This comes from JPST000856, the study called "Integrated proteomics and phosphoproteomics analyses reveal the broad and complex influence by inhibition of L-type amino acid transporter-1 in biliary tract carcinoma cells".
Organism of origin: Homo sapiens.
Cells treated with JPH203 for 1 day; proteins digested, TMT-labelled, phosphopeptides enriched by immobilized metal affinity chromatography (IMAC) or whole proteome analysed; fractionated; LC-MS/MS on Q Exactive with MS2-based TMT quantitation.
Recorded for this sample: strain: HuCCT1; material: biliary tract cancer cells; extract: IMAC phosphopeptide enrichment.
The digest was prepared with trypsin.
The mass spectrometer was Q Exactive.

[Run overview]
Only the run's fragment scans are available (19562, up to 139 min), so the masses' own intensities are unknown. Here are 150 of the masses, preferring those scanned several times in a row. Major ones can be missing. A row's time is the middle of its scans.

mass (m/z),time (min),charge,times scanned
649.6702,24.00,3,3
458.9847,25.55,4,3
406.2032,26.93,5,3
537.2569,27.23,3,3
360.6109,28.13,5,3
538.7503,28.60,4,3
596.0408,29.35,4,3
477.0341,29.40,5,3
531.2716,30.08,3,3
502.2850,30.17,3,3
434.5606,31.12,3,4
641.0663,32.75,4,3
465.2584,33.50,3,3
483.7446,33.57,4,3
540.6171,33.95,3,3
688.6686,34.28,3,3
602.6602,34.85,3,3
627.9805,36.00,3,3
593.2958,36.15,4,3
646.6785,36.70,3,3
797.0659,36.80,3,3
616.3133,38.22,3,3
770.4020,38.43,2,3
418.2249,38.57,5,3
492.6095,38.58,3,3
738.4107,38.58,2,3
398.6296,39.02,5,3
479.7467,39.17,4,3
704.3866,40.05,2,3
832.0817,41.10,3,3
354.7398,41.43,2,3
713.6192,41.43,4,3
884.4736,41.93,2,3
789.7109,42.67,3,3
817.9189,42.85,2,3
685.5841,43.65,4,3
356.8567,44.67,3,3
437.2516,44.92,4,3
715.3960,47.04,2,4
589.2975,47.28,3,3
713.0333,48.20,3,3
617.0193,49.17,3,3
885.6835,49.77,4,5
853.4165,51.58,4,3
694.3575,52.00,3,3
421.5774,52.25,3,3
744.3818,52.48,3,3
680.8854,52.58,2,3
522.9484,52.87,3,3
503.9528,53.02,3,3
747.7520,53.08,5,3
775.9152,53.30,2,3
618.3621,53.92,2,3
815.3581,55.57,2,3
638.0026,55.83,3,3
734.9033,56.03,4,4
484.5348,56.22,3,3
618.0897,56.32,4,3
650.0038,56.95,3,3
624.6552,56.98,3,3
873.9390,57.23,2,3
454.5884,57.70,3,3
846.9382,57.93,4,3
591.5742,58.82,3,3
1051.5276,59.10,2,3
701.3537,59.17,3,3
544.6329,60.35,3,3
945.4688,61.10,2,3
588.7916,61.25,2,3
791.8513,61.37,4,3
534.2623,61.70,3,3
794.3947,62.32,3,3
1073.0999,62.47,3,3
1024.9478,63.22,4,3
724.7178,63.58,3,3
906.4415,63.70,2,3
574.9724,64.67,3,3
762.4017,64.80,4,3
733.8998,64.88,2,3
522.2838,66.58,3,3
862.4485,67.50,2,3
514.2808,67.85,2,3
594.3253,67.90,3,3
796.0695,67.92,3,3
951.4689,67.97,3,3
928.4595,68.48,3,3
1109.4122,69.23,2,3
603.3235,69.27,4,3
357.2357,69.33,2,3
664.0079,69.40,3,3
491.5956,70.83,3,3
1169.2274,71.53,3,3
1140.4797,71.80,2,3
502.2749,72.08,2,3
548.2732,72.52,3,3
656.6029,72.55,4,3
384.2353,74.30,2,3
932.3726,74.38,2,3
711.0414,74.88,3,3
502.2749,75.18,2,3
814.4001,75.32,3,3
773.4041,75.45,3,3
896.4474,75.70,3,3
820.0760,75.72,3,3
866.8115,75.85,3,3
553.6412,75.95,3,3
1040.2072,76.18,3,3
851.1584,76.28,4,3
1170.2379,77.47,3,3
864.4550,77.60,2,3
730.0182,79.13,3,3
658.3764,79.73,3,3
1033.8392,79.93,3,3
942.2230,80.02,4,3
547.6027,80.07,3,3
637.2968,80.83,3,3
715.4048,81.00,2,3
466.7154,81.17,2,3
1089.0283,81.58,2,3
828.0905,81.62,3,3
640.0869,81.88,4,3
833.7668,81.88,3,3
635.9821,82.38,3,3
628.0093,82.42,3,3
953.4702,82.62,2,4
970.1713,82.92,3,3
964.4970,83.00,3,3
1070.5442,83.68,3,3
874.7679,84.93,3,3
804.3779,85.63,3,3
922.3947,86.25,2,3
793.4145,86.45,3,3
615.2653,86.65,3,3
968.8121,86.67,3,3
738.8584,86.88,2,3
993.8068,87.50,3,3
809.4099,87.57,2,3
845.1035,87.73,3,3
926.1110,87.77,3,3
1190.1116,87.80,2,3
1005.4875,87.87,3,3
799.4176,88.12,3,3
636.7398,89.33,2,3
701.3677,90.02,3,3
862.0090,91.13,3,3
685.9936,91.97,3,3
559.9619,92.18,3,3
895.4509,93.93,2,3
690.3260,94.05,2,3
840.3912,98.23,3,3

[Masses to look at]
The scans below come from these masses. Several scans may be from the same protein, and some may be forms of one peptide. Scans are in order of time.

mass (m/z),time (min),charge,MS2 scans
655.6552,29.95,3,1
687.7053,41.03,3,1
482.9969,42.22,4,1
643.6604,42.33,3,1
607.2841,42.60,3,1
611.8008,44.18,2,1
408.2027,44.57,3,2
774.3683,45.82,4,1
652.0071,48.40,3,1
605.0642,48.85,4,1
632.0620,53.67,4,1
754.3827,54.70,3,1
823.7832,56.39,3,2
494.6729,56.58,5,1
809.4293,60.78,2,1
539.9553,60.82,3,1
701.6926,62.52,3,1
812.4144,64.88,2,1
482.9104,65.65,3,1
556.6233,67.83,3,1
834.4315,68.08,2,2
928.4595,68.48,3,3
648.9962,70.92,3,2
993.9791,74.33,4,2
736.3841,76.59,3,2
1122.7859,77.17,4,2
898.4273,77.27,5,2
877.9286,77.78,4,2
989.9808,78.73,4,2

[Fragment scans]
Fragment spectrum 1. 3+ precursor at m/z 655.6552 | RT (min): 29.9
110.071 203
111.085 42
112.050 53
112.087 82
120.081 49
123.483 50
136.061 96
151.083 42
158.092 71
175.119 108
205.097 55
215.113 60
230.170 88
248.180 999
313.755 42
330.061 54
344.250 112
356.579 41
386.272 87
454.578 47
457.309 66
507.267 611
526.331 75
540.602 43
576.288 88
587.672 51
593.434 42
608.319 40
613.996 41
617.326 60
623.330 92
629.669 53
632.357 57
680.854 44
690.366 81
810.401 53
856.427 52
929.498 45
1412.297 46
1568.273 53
Likeliest peptide: no reliable match

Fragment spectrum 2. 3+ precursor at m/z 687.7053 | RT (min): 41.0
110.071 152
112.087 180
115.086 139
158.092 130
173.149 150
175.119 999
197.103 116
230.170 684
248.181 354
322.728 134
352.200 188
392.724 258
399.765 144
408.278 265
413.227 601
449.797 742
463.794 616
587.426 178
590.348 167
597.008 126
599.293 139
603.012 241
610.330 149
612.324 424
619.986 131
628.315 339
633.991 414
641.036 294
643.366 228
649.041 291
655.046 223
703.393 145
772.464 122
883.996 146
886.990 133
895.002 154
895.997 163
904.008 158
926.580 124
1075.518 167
Likeliest peptide: [TMT6plex]-K[TMT6plex]GPGQPSS[Phospho]PQRLDR (75%); else [TMT6plex]-K[TMT6plex]GPGQPS[Phospho]SPQRLDR (10%)
The fragments leave the site open.
Source protein: CD2 antigen cytoplasmic tail-binding protein 2 (CD2BP2, O95400)
Fragment matches, assuming the first: {"112.09": "Imm-R-NH3", "158.09": "y1-NH3", "175.12": "y1", "230.17": "tag ion", "322.73": "b2^2", "392.72": "y6^2", "399.77": "b4^2", "463.79": "b5^2", "587.43": "b1", "590.35": "b8-H3PO4^2", "610.33": "internal-PQRLD", "655.05": "precursor-H3PO4^3", "895.00": "b13-H3PO4^2", "926.58": "b5"}

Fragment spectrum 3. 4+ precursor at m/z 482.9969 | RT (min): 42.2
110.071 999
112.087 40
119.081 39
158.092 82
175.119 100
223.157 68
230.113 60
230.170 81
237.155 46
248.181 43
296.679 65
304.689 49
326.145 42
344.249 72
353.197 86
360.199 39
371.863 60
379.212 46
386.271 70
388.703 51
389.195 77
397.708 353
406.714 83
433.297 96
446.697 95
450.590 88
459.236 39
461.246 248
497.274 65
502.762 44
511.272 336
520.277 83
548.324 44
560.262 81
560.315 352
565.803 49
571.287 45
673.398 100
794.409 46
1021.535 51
Likeliest peptide: [TMT6plex]-RHS[Phospho]SDINHLVTQGR (90%); else [TMT6plex]-RHSS[Phospho]DINHLVTQGR (10%)
The fragments leave the site open.
Source protein: Formin-binding protein 1-like (FNBP1L, Q5T0N5)
Fragment matches, assuming the first: {"110.07": "Imm-H", "112.09": "Imm-R-NH3", "158.09": "y1-NH3", "175.12": "y1", "230.11": "internal-TQ", "230.17": "tag ion", "296.68": "b3-H3PO4^2", "360.20": "y3", "386.27": "b1", "397.71": "b5-H3PO4^2", "446.70": "b5^2", "461.25": "y4", "511.27": "b7-H3PO4^2", "560.26": "b7^2", "560.32": "y5", "673.40": "y6", "794.41": "b5-H3PO4", "1021.54": "b7-H3PO4"}

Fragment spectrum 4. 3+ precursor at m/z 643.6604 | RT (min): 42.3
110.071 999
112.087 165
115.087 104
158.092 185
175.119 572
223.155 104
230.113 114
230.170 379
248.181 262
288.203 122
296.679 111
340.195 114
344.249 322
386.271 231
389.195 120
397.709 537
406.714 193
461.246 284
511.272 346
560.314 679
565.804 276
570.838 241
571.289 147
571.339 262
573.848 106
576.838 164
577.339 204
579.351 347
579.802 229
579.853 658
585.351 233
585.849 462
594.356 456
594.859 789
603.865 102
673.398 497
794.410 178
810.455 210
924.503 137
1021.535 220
The same neutral mass as scan 3, in a different charge state and at about the same time. The peaks in common include scan 3's b1, y1, y4, y5 and y6.
Likeliest peptide: [TMT6plex]-RHS[Phospho]SDINHLVTQGR (80%); else [TMT6plex]-RHSS[Phospho]DINHLVTQGR (15%)
The fragments leave the site open.
Source protein: Formin-binding protein 1-like (FNBP1L, Q5T0N5)
Fragment matches, assuming the first: {"110.07": "Imm-H", "112.09": "Imm-R-NH3", "158.09": "y1-NH3", "175.12": "y1", "230.11": "internal-TQ", "230.17": "tag ion", "296.68": "b3-H3PO4^2", "340.20": "b4-H3PO4^2", "386.27": "b1", "397.71": "b5-H3PO4^2", "461.25": "y4", "511.27": "b7-H3PO4^2", "560.31": "y5", "579.80": "b8-H3PO4^2", "673.40": "y6", "794.41": "b5-H3PO4", "810.46": "y7", "924.50": "y8", "1021.54": "b7-H3PO4"}

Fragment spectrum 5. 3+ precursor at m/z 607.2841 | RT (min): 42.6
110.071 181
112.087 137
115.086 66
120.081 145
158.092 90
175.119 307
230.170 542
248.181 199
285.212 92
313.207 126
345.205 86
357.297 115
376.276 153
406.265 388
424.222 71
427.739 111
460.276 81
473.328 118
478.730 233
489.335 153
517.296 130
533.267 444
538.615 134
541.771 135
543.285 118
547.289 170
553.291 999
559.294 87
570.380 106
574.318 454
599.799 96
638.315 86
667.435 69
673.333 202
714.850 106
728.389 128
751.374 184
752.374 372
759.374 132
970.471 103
Likeliest peptide: [TMT6plex]-M[Oxidation]FGGPGT[Phospho]ASRPSSSR (85%)
Source protein: Vimentin (VIM, P08670)
Fragment matches: {"112.09": "Imm-R-NH3", "120.08": "Imm-F", "158.09": "y1-NH3", "175.12": "y1", "230.17": "tag ion", "424.22": "y8^2", "460.28": "b2-CH4SO", "517.30": "b3-CH4SO", "533.27": "y5", "553.29": "a3", "574.32": "b4-CH4SO", "599.80": "y13-H3PO4^2", "638.32": "b4", "673.33": "y14-H3PO4^2", "728.39": "b6-CH4SO", "759.37": "y7-NH3"}

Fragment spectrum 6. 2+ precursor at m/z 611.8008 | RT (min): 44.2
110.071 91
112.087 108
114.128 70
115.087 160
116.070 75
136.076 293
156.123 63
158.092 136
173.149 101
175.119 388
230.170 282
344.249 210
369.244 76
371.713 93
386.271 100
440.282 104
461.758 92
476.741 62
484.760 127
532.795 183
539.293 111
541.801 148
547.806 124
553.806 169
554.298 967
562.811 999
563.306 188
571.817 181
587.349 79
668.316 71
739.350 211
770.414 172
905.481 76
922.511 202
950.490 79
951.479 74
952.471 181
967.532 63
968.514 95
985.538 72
Likeliest peptide: [TMT6plex]-RAFGS[Phospho]GYR (90%)
Source protein: Eukaryotic translation initiation factor 4B (EIF4B, P23588)
Fragment matches: {"112.09": "Imm-R-NH3", "136.08": "Imm-Y", "158.09": "y1-NH3", "175.12": "y1", "230.17": "tag ion", "386.27": "b1", "440.28": "b2-NH3", "562.81": "precursor-H3PO4^2", "587.35": "b3-NH3", "668.32": "y6-H3PO4", "739.35": "y7-H3PO4", "950.49": "b7-H3PO4"}

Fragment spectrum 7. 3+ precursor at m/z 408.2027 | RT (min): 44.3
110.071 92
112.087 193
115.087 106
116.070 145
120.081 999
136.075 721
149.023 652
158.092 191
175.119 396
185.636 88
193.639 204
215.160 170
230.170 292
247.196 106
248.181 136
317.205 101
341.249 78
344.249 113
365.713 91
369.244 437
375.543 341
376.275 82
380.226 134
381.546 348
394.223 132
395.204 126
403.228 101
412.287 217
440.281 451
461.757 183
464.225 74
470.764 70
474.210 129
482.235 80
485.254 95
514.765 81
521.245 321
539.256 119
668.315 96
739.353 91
Likeliest peptide: [TMT6plex]-RAFGS[Phospho]GYR (99%)
Source protein: Eukaryotic translation initiation factor 4B (EIF4B, P23588)
Fragment matches: {"112.09": "Imm-R-NH3", "120.08": "Imm-F", "136.08": "Imm-Y", "158.09": "y1-NH3", "175.12": "y1", "193.64": "b1^2", "230.17": "tag ion", "365.71": "b5-H3PO4^2", "375.54": "precursor-H3PO4^3", "394.22": "b6-H3PO4^2", "395.20": "y3", "440.28": "b2-NH3", "464.23": "y4-H3PO4", "521.25": "y5-H3PO4", "668.32": "y6-H3PO4", "739.35": "y7-H3PO4"}

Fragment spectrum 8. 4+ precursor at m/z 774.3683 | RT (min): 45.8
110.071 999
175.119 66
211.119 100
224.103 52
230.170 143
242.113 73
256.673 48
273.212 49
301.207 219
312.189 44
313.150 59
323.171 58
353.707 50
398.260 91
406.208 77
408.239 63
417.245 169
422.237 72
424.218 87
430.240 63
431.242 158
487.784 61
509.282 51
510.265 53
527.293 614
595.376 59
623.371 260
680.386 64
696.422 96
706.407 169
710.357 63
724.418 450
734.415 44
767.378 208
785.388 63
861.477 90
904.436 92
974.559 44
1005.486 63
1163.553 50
Likeliest peptide: [TMT6plex]-APPQTHLPSGASSGTGSASATHGGGS[Phospho]PPGTR (90%)
Source protein: Large proline-rich protein BAG6 (BAG6, P46379)
Fragment matches: {"110.07": "Imm-H", "175.12": "y1", "224.10": "internal-PSG-H2O", "230.17": "tag ion", "242.11": "internal-PSG", "273.21": "a1", "301.21": "b1", "313.15": "internal-PSGA", "323.17": "internal-PPQ", "398.26": "b2", "422.24": "b6-H2O^2", "424.22": "internal-PPQT", "430.24": "y4", "431.24": "b6^2", "487.78": "b7^2", "509.28": "y5-H2O", "510.27": "y5-NH3", "527.29": "y5", "595.38": "a4", "623.37": "b4", "696.42": "a5", "706.41": "b5-H2O", "710.36": "y8-H3PO4", "724.42": "b5", "767.38": "y9-H3PO4", "861.48": "b6", "904.44": "y10-H3PO4", "974.56": "b7", "1005.49": "y11-H3PO4", "1163.55": "y13-H3PO4"}

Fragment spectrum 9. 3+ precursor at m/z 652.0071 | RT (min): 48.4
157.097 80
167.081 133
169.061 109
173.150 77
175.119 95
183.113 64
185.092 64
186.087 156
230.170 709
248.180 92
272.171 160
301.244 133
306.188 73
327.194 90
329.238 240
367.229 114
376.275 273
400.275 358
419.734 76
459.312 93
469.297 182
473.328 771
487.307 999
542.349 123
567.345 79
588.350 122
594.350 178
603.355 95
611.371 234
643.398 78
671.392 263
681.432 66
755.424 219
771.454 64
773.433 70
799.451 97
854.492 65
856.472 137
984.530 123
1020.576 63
Likeliest peptide: [TMT6plex]-VASPSQGQVGSSS[Phospho]PK[TMT6plex] (85%); else [TMT6plex]-VASPSQGQVGS[Phospho]SSPK[TMT6plex] (5%)
The fragments leave the site open.
Source protein: Plakophilin-4 (PKP4, Q99569)
Fragment matches, assuming the first: {"157.10": "internal-VG", "167.08": "internal-SP-H2O", "185.09": "internal-SP", "186.09": "internal-QG", "230.17": "tag ion", "301.24": "a1", "329.24": "b1", "376.28": "y1", "400.28": "b2", "459.31": "a3", "469.30": "b3-H2O", "473.33": "y2", "487.31": "b3", "542.35": "y3-H3PO4", "643.40": "a5", "671.39": "b5", "771.45": "a6", "773.43": "y6-H3PO4", "799.45": "b6", "856.47": "b7", "984.53": "b8"}

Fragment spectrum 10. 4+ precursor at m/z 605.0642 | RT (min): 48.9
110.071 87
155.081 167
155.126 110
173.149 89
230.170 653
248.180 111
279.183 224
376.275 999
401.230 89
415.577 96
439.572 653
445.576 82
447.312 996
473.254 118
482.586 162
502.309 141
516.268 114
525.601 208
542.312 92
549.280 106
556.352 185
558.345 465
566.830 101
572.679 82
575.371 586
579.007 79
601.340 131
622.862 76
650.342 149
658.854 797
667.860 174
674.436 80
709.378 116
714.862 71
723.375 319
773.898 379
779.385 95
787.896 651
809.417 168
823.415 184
Likeliest peptide: [TMT6plex]-RK[TMT6plex]MEES[Phospho]DEEAVQAK[TMT6plex] (99%)
Source protein: Lysine-specific demethylase 2A (KDM2A, Q9Y2K7)
Fragment matches: {"230.17": "tag ion", "376.28": "y1", "447.31": "y2", "502.31": "b4^2", "558.35": "y3-NH3", "566.83": "b5^2", "575.37": "y3", "601.34": "b6-H3PO4^2", "658.85": "b7-H3PO4^2", "674.44": "y4", "723.38": "b8-H3PO4^2", "787.90": "b9-H3PO4^2", "823.42": "b10-H3PO4^2"}

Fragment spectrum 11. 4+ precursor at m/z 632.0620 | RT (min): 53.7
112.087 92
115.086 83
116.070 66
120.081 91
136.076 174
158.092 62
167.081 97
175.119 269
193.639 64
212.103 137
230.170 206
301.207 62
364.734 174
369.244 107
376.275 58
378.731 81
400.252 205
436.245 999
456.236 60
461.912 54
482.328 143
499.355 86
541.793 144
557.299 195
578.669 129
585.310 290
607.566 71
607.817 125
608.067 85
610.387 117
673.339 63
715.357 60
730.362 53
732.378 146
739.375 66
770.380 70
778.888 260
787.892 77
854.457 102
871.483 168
Likeliest peptide: [TMT6plex]-RLQEDPNYS[Phospho]PQRFPNAQR (99%)
Source protein: Large proline-rich protein BAG6 (BAG6, P46379)
Fragment matches: {"112.09": "Imm-R-NH3", "120.08": "Imm-F", "136.08": "Imm-Y", "158.09": "y1-NH3", "175.12": "y1", "193.64": "b1^2", "212.10": "internal-PN", "230.17": "tag ion", "378.73": "b4^2", "436.25": "b5^2", "482.33": "b2-NH3", "499.36": "b2", "541.79": "b7^2", "557.30": "y9^2", "585.31": "y5", "607.57": "precursor-H3PO4^4", "607.82": "precursor-H3PO4^4+i", "608.07": "precursor-H3PO4^4+2i", "610.39": "b3-NH3", "673.34": "y11-H3PO4^2", "715.36": "y6-NH3", "730.36": "y12-H3PO4^2", "732.38": "y6", "778.89": "y13-H3PO4^2", "854.46": "b5-NH3", "871.48": "b5"}

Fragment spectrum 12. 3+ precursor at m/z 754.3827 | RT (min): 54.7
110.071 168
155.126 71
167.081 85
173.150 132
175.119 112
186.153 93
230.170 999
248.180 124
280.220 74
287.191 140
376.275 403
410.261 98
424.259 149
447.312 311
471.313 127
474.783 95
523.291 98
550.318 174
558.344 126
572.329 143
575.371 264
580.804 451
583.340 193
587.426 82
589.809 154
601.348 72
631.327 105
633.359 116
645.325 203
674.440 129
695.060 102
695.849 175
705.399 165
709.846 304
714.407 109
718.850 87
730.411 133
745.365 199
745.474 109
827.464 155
Compared with scan 10, this peptide measures about 156.10 Da lighter. Recurring here: scan 10's y1, y2, y3 and y4. Shifted by that mass, divided by the ion's charge: scan 10's b4^2 to 424.26 (b3^2 here).
Likeliest peptide: [TMT6plex]-K[TMT6plex]MEES[Phospho]DEEAVQAK[TMT6plex] (99%)
Source protein: Lysine-specific demethylase 2A (KDM2A, Q9Y2K7)
Fragment matches: {"230.17": "tag ion", "376.28": "y1", "424.26": "b3^2", "447.31": "y2", "523.29": "b5-H3PO4^2", "558.34": "y3-NH3", "575.37": "y3", "580.80": "b6-H3PO4^2", "587.43": "b1", "645.33": "b7-H3PO4^2", "674.44": "y4", "709.85": "b8-H3PO4^2", "745.37": "b9-H3PO4^2", "745.47": "y5"}

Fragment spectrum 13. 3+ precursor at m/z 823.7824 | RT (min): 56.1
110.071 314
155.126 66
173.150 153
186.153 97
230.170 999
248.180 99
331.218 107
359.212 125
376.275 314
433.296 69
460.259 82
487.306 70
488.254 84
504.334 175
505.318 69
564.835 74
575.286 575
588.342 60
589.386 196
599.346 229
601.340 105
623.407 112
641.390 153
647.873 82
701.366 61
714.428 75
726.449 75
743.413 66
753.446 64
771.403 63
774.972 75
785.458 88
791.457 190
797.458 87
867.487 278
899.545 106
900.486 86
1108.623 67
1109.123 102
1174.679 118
Likeliest peptide: [TMT6plex]-ETDPVK[TMT6plex]S[Phospho]PPLPEHQK[TMT6plex] (99%)
Source protein: Chromosome alignment-maintaining phosphoprotein 1 (CHAMP1, Q96JM3)
Fragment matches: {"110.07": "Imm-H", "230.17": "tag ion", "331.22": "a1", "359.21": "b1", "376.28": "y1", "460.26": "b2", "487.31": "y2-NH3", "504.33": "y2", "564.84": "b6^2", "575.29": "b3", "599.35": "b7-H3PO4^2", "641.39": "y3", "647.87": "b8-H3PO4^2", "743.41": "a5", "771.40": "b5", "867.49": "y5", "1174.68": "y8"}

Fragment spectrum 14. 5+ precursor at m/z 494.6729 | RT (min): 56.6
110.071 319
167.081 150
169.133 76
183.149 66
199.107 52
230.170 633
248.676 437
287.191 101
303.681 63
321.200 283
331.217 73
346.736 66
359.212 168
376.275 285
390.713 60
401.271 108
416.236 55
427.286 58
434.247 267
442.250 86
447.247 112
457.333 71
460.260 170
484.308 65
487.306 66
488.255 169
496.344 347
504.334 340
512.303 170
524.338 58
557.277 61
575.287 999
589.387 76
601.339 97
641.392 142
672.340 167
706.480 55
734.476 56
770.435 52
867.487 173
The same neutral mass as scan 13, in a different charge state and at about the same time. Shared peaks include scan 13's b1, b2, b3, y1, y2, y3 and y5.
Likeliest peptide: [TMT6plex]-ETDPVK[TMT6plex]S[Phospho]PPLPEHQK[TMT6plex] (99%)
Source protein: Chromosome alignment-maintaining phosphoprotein 1 (CHAMP1, Q96JM3)
Fragment matches: {"110.07": "Imm-H", "230.17": "tag ion", "321.20": "y3^2", "331.22": "a1", "359.21": "b1", "376.28": "y1", "434.25": "y5^2", "442.25": "b2-H2O", "457.33": "internal-VK[TMT6plex]", "460.26": "b2", "487.31": "y2-NH3", "504.33": "y2", "557.28": "b3-H2O", "575.29": "b3", "641.39": "y3", "672.34": "b4", "770.44": "y4", "867.49": "y5"}

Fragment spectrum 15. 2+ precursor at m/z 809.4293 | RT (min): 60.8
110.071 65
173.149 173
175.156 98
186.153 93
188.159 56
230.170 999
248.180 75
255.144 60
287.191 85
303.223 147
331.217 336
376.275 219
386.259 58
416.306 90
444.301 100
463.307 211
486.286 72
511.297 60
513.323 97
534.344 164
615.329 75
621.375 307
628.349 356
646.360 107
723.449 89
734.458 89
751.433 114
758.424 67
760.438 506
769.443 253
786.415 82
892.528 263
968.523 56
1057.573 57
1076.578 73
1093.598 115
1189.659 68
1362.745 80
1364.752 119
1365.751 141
Likeliest peptide: [TMT6plex]-TIS[Phospho]DGTISASK[TMT6plex] (95%)
Source protein: Formin-binding protein 1-like (FNBP1L, Q5T0N5)
Fragment matches: {"230.17": "tag ion", "303.22": "a1", "331.22": "b1", "376.28": "y1", "416.31": "a2", "444.30": "b2", "463.31": "y2", "513.32": "b3-H3PO4", "534.34": "y3", "621.38": "y4", "628.35": "b4-H3PO4", "734.46": "y5", "760.44": "precursor-H3PO4^2", "786.42": "b6-H3PO4", "892.53": "y7", "1057.57": "b9-H3PO4", "1076.58": "y9-H3PO4", "1189.66": "y10-H3PO4"}

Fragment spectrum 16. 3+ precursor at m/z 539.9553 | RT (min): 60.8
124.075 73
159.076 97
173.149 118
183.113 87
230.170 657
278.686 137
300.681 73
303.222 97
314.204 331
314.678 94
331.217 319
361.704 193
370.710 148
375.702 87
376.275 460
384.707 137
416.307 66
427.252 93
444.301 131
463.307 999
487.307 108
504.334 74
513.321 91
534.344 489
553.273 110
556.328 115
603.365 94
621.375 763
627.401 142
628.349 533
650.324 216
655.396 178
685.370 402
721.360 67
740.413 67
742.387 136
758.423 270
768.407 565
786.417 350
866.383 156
Same neutral mass as scan 15, at another charge and at about the same time. Recurring here: scan 15's b1, b2, y1, y2, y3 and y4.
Likeliest peptide: [TMT6plex]-TIS[Phospho]DGTISASK[TMT6plex] (99%)
Source protein: Formin-binding protein 1-like (FNBP1L, Q5T0N5)
Fragment matches: {"159.08": "internal-GT", "230.17": "tag ion", "303.22": "a1", "331.22": "b1", "376.28": "y1", "416.31": "a2", "444.30": "b2", "463.31": "y2", "513.32": "b3-H3PO4", "534.34": "y3", "603.37": "y4-H2O", "621.38": "y4", "628.35": "b4-H3PO4", "685.37": "b5-H3PO4", "786.42": "b6-H3PO4", "866.38": "b6-H2O"}

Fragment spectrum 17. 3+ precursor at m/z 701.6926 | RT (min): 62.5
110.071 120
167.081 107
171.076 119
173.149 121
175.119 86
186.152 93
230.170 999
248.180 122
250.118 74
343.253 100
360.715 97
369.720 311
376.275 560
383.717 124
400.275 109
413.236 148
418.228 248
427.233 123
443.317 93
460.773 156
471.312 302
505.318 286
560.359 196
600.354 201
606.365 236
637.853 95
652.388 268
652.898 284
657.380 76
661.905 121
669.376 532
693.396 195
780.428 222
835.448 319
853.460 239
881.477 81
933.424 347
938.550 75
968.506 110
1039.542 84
Likeliest peptide: [TMT6plex]-LGAES[Phospho]PSIASTSSTEK[TMT6plex] (99%)
Source protein: Plakophilin-4 (PKP4, Q99569)
Fragment matches: {"230.17": "tag ion", "343.25": "b1", "376.28": "y1", "400.28": "b2", "443.32": "a3", "471.31": "b3", "505.32": "y2", "600.35": "b4", "606.37": "y3", "669.38": "b5-H3PO4", "693.40": "y4", "780.43": "y5", "853.46": "b7-H3PO4", "881.48": "y6", "933.42": "b7-H2O", "968.51": "y7", "1039.54": "y8"}

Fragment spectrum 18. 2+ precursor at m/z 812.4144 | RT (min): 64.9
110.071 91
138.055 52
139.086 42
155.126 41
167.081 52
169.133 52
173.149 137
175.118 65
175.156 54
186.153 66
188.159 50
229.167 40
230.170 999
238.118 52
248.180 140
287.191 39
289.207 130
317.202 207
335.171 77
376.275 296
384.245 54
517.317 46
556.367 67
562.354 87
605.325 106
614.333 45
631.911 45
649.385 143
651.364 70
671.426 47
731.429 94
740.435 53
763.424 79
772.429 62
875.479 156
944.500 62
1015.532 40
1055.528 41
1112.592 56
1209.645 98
Likeliest peptide: [TMT6plex]-SPPAS[Phospho]PESWK[TMT6plex] (99%)
Source protein: Chromosome alignment-maintaining phosphoprotein 1 (CHAMP1, Q96JM3)
Fragment matches: {"230.17": "tag ion", "289.21": "a1", "317.20": "b1", "376.28": "y1", "562.35": "y2", "605.33": "y9-H3PO4^2", "649.39": "y3", "651.36": "b5-H3PO4", "763.42": "precursor-H3PO4^2", "875.48": "y5", "944.50": "y6-H3PO4", "1015.53": "y7-H3PO4", "1112.59": "y8-H3PO4", "1209.65": "y9-H3PO4"}

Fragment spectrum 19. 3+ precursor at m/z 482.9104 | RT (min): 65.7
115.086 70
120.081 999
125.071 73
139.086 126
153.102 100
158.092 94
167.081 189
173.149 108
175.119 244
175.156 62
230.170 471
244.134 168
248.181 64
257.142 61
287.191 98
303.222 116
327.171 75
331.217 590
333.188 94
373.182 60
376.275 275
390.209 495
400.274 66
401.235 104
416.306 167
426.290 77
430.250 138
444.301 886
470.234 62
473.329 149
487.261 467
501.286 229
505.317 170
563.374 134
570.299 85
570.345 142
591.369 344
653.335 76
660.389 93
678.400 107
Likeliest peptide: [TMT6plex]-TLFSTT[Phospho]PGGTR (85%); else [TMT6plex]-TLFST[Phospho]TPGGTR (10%)
The fragments leave the site open.
Source protein: Eukaryotic translation initiation factor 4E-binding protein 1 (EIF4EBP1, Q13541) (or a close relative)
Fragment matches, assuming the first: {"120.08": "Imm-F", "158.09": "y1-NH3", "175.12": "y1", "230.17": "tag ion", "244.13": "y5^2", "303.22": "a1", "331.22": "b1", "333.19": "y3", "373.18": "y4-NH3", "390.21": "y4", "416.31": "a2", "426.29": "b2-H2O", "444.30": "b2", "470.23": "y5-NH3", "487.26": "y5", "563.37": "a3", "570.30": "y6-H3PO4", "591.37": "b3", "660.39": "b4-H2O", "678.40": "b4"}

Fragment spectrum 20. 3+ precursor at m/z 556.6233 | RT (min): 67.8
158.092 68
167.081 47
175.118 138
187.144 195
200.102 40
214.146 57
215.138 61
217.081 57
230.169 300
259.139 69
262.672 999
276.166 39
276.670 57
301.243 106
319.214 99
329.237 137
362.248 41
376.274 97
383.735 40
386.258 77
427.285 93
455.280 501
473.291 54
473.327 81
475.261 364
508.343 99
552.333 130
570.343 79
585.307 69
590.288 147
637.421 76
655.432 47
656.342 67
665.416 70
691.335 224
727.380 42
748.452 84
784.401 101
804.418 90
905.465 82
Likeliest peptide: [TMT6plex]-VGS[Phospho]PLTLTDAQTR (98%)
Source protein: Plakophilin-4 (PKP4, Q99569)
Fragment matches: {"158.09": "y1-NH3", "175.12": "y1", "187.14": "internal-LT-CO", "200.10": "internal-AQ", "215.14": "internal-LT", "217.08": "internal-TD", "230.17": "tag ion", "259.14": "y2-NH3", "276.17": "y2", "301.24": "a1", "329.24": "b1", "386.26": "b2", "455.28": "b3-H3PO4", "475.26": "y4", "552.33": "b4-H3PO4", "590.29": "y5", "665.42": "b5-H3PO4", "691.34": "y6", "804.42": "y7", "905.47": "y8"}

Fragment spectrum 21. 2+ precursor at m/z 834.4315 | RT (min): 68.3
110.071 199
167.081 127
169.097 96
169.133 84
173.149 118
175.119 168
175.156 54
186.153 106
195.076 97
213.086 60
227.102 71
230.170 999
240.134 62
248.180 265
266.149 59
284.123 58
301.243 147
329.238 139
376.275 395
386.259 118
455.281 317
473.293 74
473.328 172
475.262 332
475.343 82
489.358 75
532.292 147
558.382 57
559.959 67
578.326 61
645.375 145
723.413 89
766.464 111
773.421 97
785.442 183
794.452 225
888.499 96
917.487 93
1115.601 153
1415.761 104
Same neutral mass as scan 20, at another charge. Recurring here: scan 20's b1, b2, y1 and y4.
Likeliest peptide: [TMT6plex]-VGS[Phospho]PLTLTDAQTR (95%)
Source protein: Plakophilin-4 (PKP4, Q99569)
Fragment matches: {"175.12": "y1", "230.17": "tag ion", "301.24": "a1", "329.24": "b1", "386.26": "b2", "455.28": "b3-H3PO4", "475.26": "y4", "766.46": "b6-H3PO4", "785.44": "precursor-H3PO4^2", "1115.60": "y10"}

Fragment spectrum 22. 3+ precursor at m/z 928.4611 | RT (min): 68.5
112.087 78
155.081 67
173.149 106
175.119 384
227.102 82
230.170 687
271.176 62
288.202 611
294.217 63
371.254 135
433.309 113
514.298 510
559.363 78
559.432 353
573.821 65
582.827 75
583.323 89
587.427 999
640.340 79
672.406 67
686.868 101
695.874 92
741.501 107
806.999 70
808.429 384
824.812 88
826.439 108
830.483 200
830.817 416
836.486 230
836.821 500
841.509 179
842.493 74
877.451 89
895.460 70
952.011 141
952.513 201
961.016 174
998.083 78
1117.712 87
Likeliest peptide: [TMT6plex]-K[TMT6plex]PGPPLS[Phospho]PEIRS[Phospho]PAGS[Phospho]PELR (85%)
Source protein: Chromosome alignment-maintaining phosphoprotein 1 (CHAMP1, Q96JM3)
Fragment matches: {"112.09": "Imm-R-NH3", "155.08": "internal-PG", "175.12": "y1", "227.10": "internal-PE", "230.17": "tag ion", "271.18": "y2-NH3", "288.20": "y2", "294.22": "b1^2", "371.25": "b3^2", "514.30": "y4", "559.36": "b7-H3PO4^2", "559.43": "a1", "583.32": "y5-H3PO4", "587.43": "b1", "640.34": "y6-H3PO4", "672.41": "b9-H3PO4^2", "741.50": "b3", "807.00": "b11-H3PO4^2", "808.43": "y8-H3PO4", "1117.71": "b7-H3PO4"}

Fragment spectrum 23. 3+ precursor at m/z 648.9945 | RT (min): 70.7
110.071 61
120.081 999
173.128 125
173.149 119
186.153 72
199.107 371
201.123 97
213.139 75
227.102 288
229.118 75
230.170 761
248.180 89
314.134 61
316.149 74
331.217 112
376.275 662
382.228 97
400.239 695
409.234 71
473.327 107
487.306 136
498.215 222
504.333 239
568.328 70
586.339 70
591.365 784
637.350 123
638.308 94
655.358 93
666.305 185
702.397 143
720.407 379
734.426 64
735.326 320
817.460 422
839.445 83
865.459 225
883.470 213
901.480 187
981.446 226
Likeliest peptide: [TMT6plex]-TS[Phospho]PASLDFPESQK[TMT6plex] (99%)
Source protein: Chromosome alignment-maintaining phosphoprotein 1 (CHAMP1, Q96JM3)
Fragment matches: {"120.08": "Imm-F", "173.13": "internal-SL-CO", "199.11": "internal-PE-CO", "201.12": "internal-SL", "227.10": "internal-PE", "229.12": "internal-LD", "230.17": "tag ion", "314.13": "internal-PES", "316.15": "internal-SLD", "331.22": "b1", "376.28": "y1", "400.24": "b2-H3PO4", "409.23": "y5^2", "487.31": "y2-NH3", "498.22": "b2", "504.33": "y2", "568.33": "b4-H3PO4", "591.37": "y3", "638.31": "a4", "655.36": "b5-H3PO4", "666.31": "b4", "702.40": "y4-H2O", "720.41": "y4", "735.33": "b5-H2O", "817.46": "y5", "883.47": "b7-H3PO4", "981.45": "b7"}

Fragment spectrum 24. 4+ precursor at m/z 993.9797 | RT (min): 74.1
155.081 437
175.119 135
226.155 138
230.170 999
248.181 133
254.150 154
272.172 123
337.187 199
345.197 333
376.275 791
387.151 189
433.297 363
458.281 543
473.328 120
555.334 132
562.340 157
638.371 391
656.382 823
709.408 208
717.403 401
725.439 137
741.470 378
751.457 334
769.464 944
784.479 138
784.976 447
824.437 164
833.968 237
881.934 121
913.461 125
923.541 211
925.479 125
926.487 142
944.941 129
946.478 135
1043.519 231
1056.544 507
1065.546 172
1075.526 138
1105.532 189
Likeliest peptide: [TMT6plex]-DLPTIPGVTSPSSDEPPM[Oxidation]EASQSHLRNS[Phospho]PEDK[TMT6plex] (60%); else [TMT6plex]-DLPTIPGVTSPSSDEPPM[Oxidation]EASQS[Phospho]HLRNSPEDK[TMT6plex] (10%); else [TMT6plex]-DLPTIPGVTSPSSDEPPM[Oxidation]EAS[Phospho]QSHLRNSPEDK[TMT6plex] (10%); else [TMT6plex]-DLPTIPGVTS[Phospho]PSSDEPPM[Oxidation]EASQSHLRNSPEDK[TMT6plex] (5%)
The fragments leave the site open.
Source protein: Eukaryotic translation initiation factor 4E-binding protein 1 (EIF4EBP1, Q13541)
Fragment matches, assuming the first: {"155.08": "internal-PG", "230.17": "tag ion", "254.15": "internal-PGV", "345.20": "b1", "376.28": "y1", "387.15": "internal-PSSD", "458.28": "b2", "555.33": "b3", "638.37": "b4-H2O", "656.38": "b4", "717.40": "y4", "741.47": "a5", "751.46": "b5-H2O", "769.46": "b5", "923.54": "b7", "944.94": "y14-H2O^2", "1075.53": "y17-H3PO4^2"}

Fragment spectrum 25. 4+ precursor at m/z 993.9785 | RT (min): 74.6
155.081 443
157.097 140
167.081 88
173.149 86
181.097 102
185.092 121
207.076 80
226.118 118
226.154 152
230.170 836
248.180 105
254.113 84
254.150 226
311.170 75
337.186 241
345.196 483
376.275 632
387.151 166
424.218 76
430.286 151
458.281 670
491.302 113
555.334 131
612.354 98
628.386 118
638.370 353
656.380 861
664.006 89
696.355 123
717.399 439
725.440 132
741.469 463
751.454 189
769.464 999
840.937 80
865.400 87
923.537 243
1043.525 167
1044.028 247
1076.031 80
Likeliest peptide: [TMT6plex]-DLPTIPGVTSPSSDEPPM[Oxidation]EASQSHLRNS[Phospho]PEDK[TMT6plex] (35%); else [TMT6plex]-DLPTIPGVTS[Phospho]PSSDEPPM[Oxidation]EASQSHLRNSPEDK[TMT6plex] (25%); else [TMT6plex]-DLPTIPGVTSPSSDEPPM[Oxidation]EASQS[Phospho]HLRNSPEDK[TMT6plex] (5%); else [TMT6plex]-DLPTIPGVT[Phospho]SPSSDEPPM[Oxidation]EASQSHLRNSPEDK[TMT6plex] (5%)
The fragments leave the site open.
Source protein: Eukaryotic translation initiation factor 4E-binding protein 1 (EIF4EBP1, Q13541), if the peptide is right
Fragment matches, assuming the first: {"155.08": "internal-PG", "157.10": "internal-GV", "167.08": "internal-SP-H2O", "185.09": "internal-SP", "230.17": "tag ion", "254.15": "internal-PGV", "345.20": "b1", "376.28": "y1", "387.15": "internal-PSSD", "430.29": "a2", "458.28": "b2", "491.30": "y2", "555.33": "b3", "628.39": "a4", "638.37": "b4-H2O", "656.38": "b4", "717.40": "y4", "741.47": "a5", "751.45": "b5-H2O", "769.46": "b5", "923.54": "b7"}

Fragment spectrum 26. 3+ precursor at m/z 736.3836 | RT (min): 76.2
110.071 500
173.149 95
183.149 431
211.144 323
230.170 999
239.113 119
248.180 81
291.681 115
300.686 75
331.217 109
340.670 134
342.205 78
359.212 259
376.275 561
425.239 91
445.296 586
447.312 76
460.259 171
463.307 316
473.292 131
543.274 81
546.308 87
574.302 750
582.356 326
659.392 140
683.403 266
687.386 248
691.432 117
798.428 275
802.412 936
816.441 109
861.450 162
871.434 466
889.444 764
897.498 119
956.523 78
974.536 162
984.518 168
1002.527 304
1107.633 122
Likeliest peptide: [TMT6plex]-ETNLDSLPLVDTHS[Phospho]K[TMT6plex] (99%)
Source protein: Vimentin (VIM, P08670)
Fragment matches: {"110.07": "Imm-H", "183.15": "internal-LP-CO", "211.14": "internal-LP", "230.17": "tag ion", "239.11": "internal-TH", "291.68": "y3-H3PO4^2", "331.22": "a1", "340.67": "y3^2", "342.21": "y4-H3PO4^2", "359.21": "b1", "376.28": "y1", "425.24": "internal-PLVD", "445.30": "y2-H3PO4", "460.26": "b2", "543.27": "y2", "546.31": "a3", "574.30": "b3", "582.36": "y3-H3PO4", "659.39": "a4", "683.40": "y4-H3PO4", "687.39": "b4", "798.43": "y5-H3PO4", "802.41": "b5", "861.45": "a6", "871.43": "b6-H2O", "889.44": "b6", "897.50": "y6-H3PO4", "974.54": "a7", "984.52": "b7-H2O", "1002.53": "b7", "1107.63": "y8-H3PO4"}

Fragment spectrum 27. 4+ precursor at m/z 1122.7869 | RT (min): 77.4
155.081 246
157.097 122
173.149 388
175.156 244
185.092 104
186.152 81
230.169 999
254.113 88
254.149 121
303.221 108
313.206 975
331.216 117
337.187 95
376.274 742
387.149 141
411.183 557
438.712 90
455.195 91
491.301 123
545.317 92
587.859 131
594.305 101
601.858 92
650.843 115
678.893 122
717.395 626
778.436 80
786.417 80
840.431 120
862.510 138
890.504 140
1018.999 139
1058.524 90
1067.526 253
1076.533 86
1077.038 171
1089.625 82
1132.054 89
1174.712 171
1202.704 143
Likeliest peptide: [TMT6plex]-T[Phospho]PPRDLPTIPGVTSPSSDEPPMEASQSHLRNS[Phospho]PEDK[TMT6plex] (75%); else [TMT6plex]-T[Phospho]PPRDLPTIPGVTSPSSDEPPMEAS[Phospho]QSHLRNSPEDK[TMT6plex] (5%); else [TMT6plex]-T[Phospho]PPRDLPTIPGVTSPSSDEPPMEASQS[Phospho]HLRNSPEDK[TMT6plex] (5%)
The fragments leave the site open.
Source protein: Eukaryotic translation initiation factor 4E-binding protein 1 (EIF4EBP1, Q13541)
Fragment matches, assuming the first: {"155.08": "internal-PG", "157.10": "internal-GV", "185.09": "internal-SP", "230.17": "tag ion", "254.15": "internal-PGV", "376.27": "y1", "387.15": "internal-PSSD", "411.18": "b1", "438.71": "b5^2", "455.20": "internal-EPPM", "491.30": "y2", "545.32": "b8-H3PO4^2", "594.31": "b8^2", "601.86": "b9-H3PO4^2", "650.84": "b9^2", "678.89": "b11-H3PO4^2", "717.40": "y4", "778.44": "b5-H3PO4", "786.42": "y5-H3PO4", "840.43": "y13-H3PO4^2", "1019.00": "y16-H3PO4^2", "1067.53": "y17-H3PO4^2", "1089.63": "b8-H3PO4", "1132.05": "y18-H3PO4^2", "1202.70": "b9-H3PO4"}

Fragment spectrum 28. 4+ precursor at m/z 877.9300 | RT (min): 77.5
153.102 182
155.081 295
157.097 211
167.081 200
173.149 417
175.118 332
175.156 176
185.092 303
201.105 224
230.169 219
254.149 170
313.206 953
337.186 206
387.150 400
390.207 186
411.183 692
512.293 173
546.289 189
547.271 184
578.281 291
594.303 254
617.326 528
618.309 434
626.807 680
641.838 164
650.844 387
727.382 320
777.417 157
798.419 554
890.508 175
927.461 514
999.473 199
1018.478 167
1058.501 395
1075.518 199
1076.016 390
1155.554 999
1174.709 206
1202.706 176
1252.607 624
Likeliest peptide: [TMT6plex]-T[Phospho]PPRDLPTIPGVTSPSSDEPPMEASQSHLR (90%)
Source protein: Eukaryotic translation initiation factor 4E-binding protein 1 (EIF4EBP1, Q13541)
Fragment matches: {"155.08": "internal-PG", "157.10": "internal-GV", "167.08": "internal-SP-H2O", "175.12": "y1", "185.09": "internal-SP", "230.17": "tag ion", "254.15": "internal-PGV", "387.15": "internal-PSSD", "411.18": "b1", "512.29": "y4", "578.28": "y10^2", "594.30": "b8^2", "626.81": "y11^2", "641.84": "b9-H2O^2", "650.84": "b9^2", "727.38": "y6", "777.42": "b12^2", "798.42": "y7", "927.46": "y8", "1058.50": "y9", "1155.55": "y10", "1202.71": "b9-H3PO4", "1252.61": "y11"}

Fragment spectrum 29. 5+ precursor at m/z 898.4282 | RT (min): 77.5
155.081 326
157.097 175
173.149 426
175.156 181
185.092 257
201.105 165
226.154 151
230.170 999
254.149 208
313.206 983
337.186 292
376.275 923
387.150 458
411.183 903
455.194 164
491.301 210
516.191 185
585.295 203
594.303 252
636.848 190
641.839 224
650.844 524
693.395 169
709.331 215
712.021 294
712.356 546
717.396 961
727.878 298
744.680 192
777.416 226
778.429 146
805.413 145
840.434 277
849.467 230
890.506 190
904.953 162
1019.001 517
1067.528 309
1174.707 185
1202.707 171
Against scan 28, this peptide measures about 979.41 Da heavier. The peaks in common include scan 28's b1, b8^2, b9^2 and b12^2.
Likeliest peptide: [TMT6plex]-T[Phospho]PPRDLPTIPGVTSPSSDEPPMEASQSHLRNS[Phospho]PEDK[TMT6plex] (60%); else [TMT6plex]-T[Phospho]PPRDLPTIPGVTSPSSDEPPMEAS[Phospho]QSHLRNSPEDK[TMT6plex] (15%); else [TMT6plex]-T[Phospho]PPRDLPTIPGVTSPSSDEPPMEASQS[Phospho]HLRNSPEDK[TMT6plex] (15%)
The fragments leave the site open.
Source protein: Eukaryotic translation initiation factor 4E-binding protein 1 (EIF4EBP1, Q13541)
Fragment matches, assuming the first: {"155.08": "internal-PG", "157.10": "internal-GV", "185.09": "internal-SP", "230.17": "tag ion", "254.15": "internal-PGV", "376.28": "y1", "387.15": "internal-PSSD", "411.18": "b1", "455.19": "internal-EPPM", "491.30": "y2", "516.19": "internal-PSSDE", "585.30": "b8-H2O^2", "594.30": "b8^2", "641.84": "b9-H2O^2", "650.84": "b9^2", "717.40": "y4", "727.88": "b11^2", "744.68": "y17^3", "777.42": "b12^2", "840.43": "y13-H3PO4^2", "904.95": "y14-H3PO4^2", "1019.00": "y16-H3PO4^2", "1067.53": "y17-H3PO4^2", "1202.71": "b9-H3PO4"}

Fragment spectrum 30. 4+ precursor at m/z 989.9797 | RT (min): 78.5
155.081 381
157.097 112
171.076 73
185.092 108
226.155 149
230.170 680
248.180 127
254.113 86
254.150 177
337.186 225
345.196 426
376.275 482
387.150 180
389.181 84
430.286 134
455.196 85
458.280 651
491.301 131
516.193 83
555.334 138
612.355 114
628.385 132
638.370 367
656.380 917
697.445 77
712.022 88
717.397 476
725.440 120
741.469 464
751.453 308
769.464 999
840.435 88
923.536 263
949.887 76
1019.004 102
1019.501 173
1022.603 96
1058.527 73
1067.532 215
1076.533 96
Likeliest peptide: [TMT6plex]-DLPTIPGVTSPSSDEPPMEASQSHLRNS[Phospho]PEDK[TMT6plex] (65%); else [TMT6plex]-DLPTIPGVTSPSSDEPPMEASQS[Phospho]HLRNSPEDK[TMT6plex] (15%); else [TMT6plex]-DLPTIPGVTSPSSDEPPMEAS[Phospho]QSHLRNSPEDK[TMT6plex] (10%)
The fragments leave the site open.
Source protein: Eukaryotic translation initiation factor 4E-binding protein 1 (EIF4EBP1, Q13541)
Fragment matches, assuming the first: {"155.08": "internal-PG", "157.10": "internal-GV", "185.09": "internal-SP", "230.17": "tag ion", "254.15": "internal-PGV", "345.20": "b1", "376.28": "y1", "387.15": "internal-PSSD", "430.29": "a2", "455.20": "internal-EPPM", "458.28": "b2", "491.30": "y2", "516.19": "internal-PSSDE", "555.33": "b3", "628.39": "a4", "638.37": "b4-H2O", "656.38": "b4", "717.40": "y4", "741.47": "a5", "751.45": "b5-H2O", "769.46": "b5", "840.44": "y13-H3PO4^2", "923.54": "b7", "1019.00": "y16-H3PO4^2", "1019.50": "y16-H3PO4^2+i", "1022.60": "b8", "1067.53": "y17-H3PO4^2"}

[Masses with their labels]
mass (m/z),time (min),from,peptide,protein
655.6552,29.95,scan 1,not assigned,-
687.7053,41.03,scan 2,[TMT6plex]-K[TMT6plex]GPGQPSS[Phospho]PQRLDR (site uncertain),CD2BP2
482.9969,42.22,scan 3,[TMT6plex]-RHS[Phospho]SDINHLVTQGR (site uncertain),FNBP1L
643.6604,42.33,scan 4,[TMT6plex]-RHS[Phospho]SDINHLVTQGR (site uncertain),FNBP1L
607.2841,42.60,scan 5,[TMT6plex]-M[Oxidation]FGGPGT[Phospho]ASRPSSSR,VIM
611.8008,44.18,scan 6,[TMT6plex]-RAFGS[Phospho]GYR,EIF4B
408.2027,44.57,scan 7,[TMT6plex]-RAFGS[Phospho]GYR,EIF4B
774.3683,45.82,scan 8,[TMT6plex]-APPQTHLPSGASSGTGSASATHGGGS[Phospho]PPGTR,BAG6
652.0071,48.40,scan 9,[TMT6plex]-VASPSQGQVGSSS[Phospho]PK[TMT6plex] (site uncertain),PKP4
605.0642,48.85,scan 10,[TMT6plex]-RK[TMT6plex]MEES[Phospho]DEEAVQAK[TMT6plex],KDM2A
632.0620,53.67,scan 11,[TMT6plex]-RLQEDPNYS[Phospho]PQRFPNAQR,BAG6
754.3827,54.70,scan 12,[TMT6plex]-K[TMT6plex]MEES[Phospho]DEEAVQAK[TMT6plex],KDM2A
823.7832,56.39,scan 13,[TMT6plex]-ETDPVK[TMT6plex]S[Phospho]PPLPEHQK[TMT6plex],CHAMP1
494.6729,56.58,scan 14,[TMT6plex]-ETDPVK[TMT6plex]S[Phospho]PPLPEHQK[TMT6plex],CHAMP1
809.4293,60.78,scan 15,[TMT6plex]-TIS[Phospho]DGTISASK[TMT6plex],FNBP1L
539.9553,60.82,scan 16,[TMT6plex]-TIS[Phospho]DGTISASK[TMT6plex],FNBP1L
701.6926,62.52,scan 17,[TMT6plex]-LGAES[Phospho]PSIASTSSTEK[TMT6plex],PKP4
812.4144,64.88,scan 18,[TMT6plex]-SPPAS[Phospho]PESWK[TMT6plex],CHAMP1
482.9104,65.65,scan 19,[TMT6plex]-TLFSTT[Phospho]PGGTR (site uncertain),EIF4EBP1 (or a close relative)
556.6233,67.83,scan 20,[TMT6plex]-VGS[Phospho]PLTLTDAQTR,PKP4
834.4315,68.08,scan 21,[TMT6plex]-VGS[Phospho]PLTLTDAQTR,PKP4
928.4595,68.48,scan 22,[TMT6plex]-K[TMT6plex]PGPPLS[Phospho]PEIRS[Phospho]PAGS[Phospho]PELR,CHAMP1
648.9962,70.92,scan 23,[TMT6plex]-TS[Phospho]PASLDFPESQK[TMT6plex],CHAMP1
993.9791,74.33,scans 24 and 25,[TMT6plex]-DLPTIPGVTSPSSDEPPM[Oxidation]EASQSHLRNS[Phospho]PEDK[TMT6plex] (site uncertain),EIF4EBP1
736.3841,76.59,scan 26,[TMT6plex]-ETNLDSLPLVDTHS[Phospho]K[TMT6plex],VIM
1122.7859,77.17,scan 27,[TMT6plex]-T[Phospho]PPRDLPTIPGVTSPSSDEPPMEASQSHLRNS[Phospho]PEDK[TMT6plex] (site uncertain),EIF4EBP1
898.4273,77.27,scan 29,[TMT6plex]-T[Phospho]PPRDLPTIPGVTSPSSDEPPMEASQSHLRNS[Phospho]PEDK[TMT6plex] (site uncertain),EIF4EBP1
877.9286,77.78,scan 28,[TMT6plex]-T[Phospho]PPRDLPTIPGVTSPSSDEPPMEASQSHLR,EIF4EBP1
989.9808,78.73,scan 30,[TMT6plex]-DLPTIPGVTSPSSDEPPMEASQSHLRNS[Phospho]PEDK[TMT6plex] (site uncertain),EIF4EBP1

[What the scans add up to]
- Scans 3, 4, 15 and 16: 2 peptides of Formin-binding protein 1-like (FNBP1L, Q5T0N5). These scans cover residues 293-303 and 486-499 of its 605 residues.
- Scans 5 and 26: 2 peptides of Vimentin (VIM, P08670). These scans cover residues 14-28 and 425-439 of its 466 residues.
- Scans 8 and 11: 2 peptides of Large proline-rich protein BAG6 (BAG6, P46379). These scans cover residues 88-118 and 1109-1126 of its 1132 residues.
- Scans 9, 17, 20 and 21: 3 peptides of Plakophilin-4 (PKP4, Q99569). These scans cover residues 71-86 and 312-339 of its 1192 residues.
- Scans 10 and 12: 2 peptides of Lysine-specific demethylase 2A (KDM2A, Q9Y2K7). These scans cover residues 687-700 of its 1162 residues.
- Scans 13, 14, 18, 22 and 23: 4 peptides of Chromosome alignment-maintaining phosphoprotein 1 (CHAMP1, Q96JM3). These scans cover residues 102-116, 382-391, 421-440 and 458-470 of its 812 residues.
- Scans 19, 24, 27, 28, 29 and 30: 4 peptides of Eukaryotic translation initiation factor 4E-binding protein 1 (EIF4EBP1, Q13541). These scans cover residues 41-51 and 70-105 of its 118 residues. 1 of the peptides could also come from a close relative. Scan 25 may belong here too.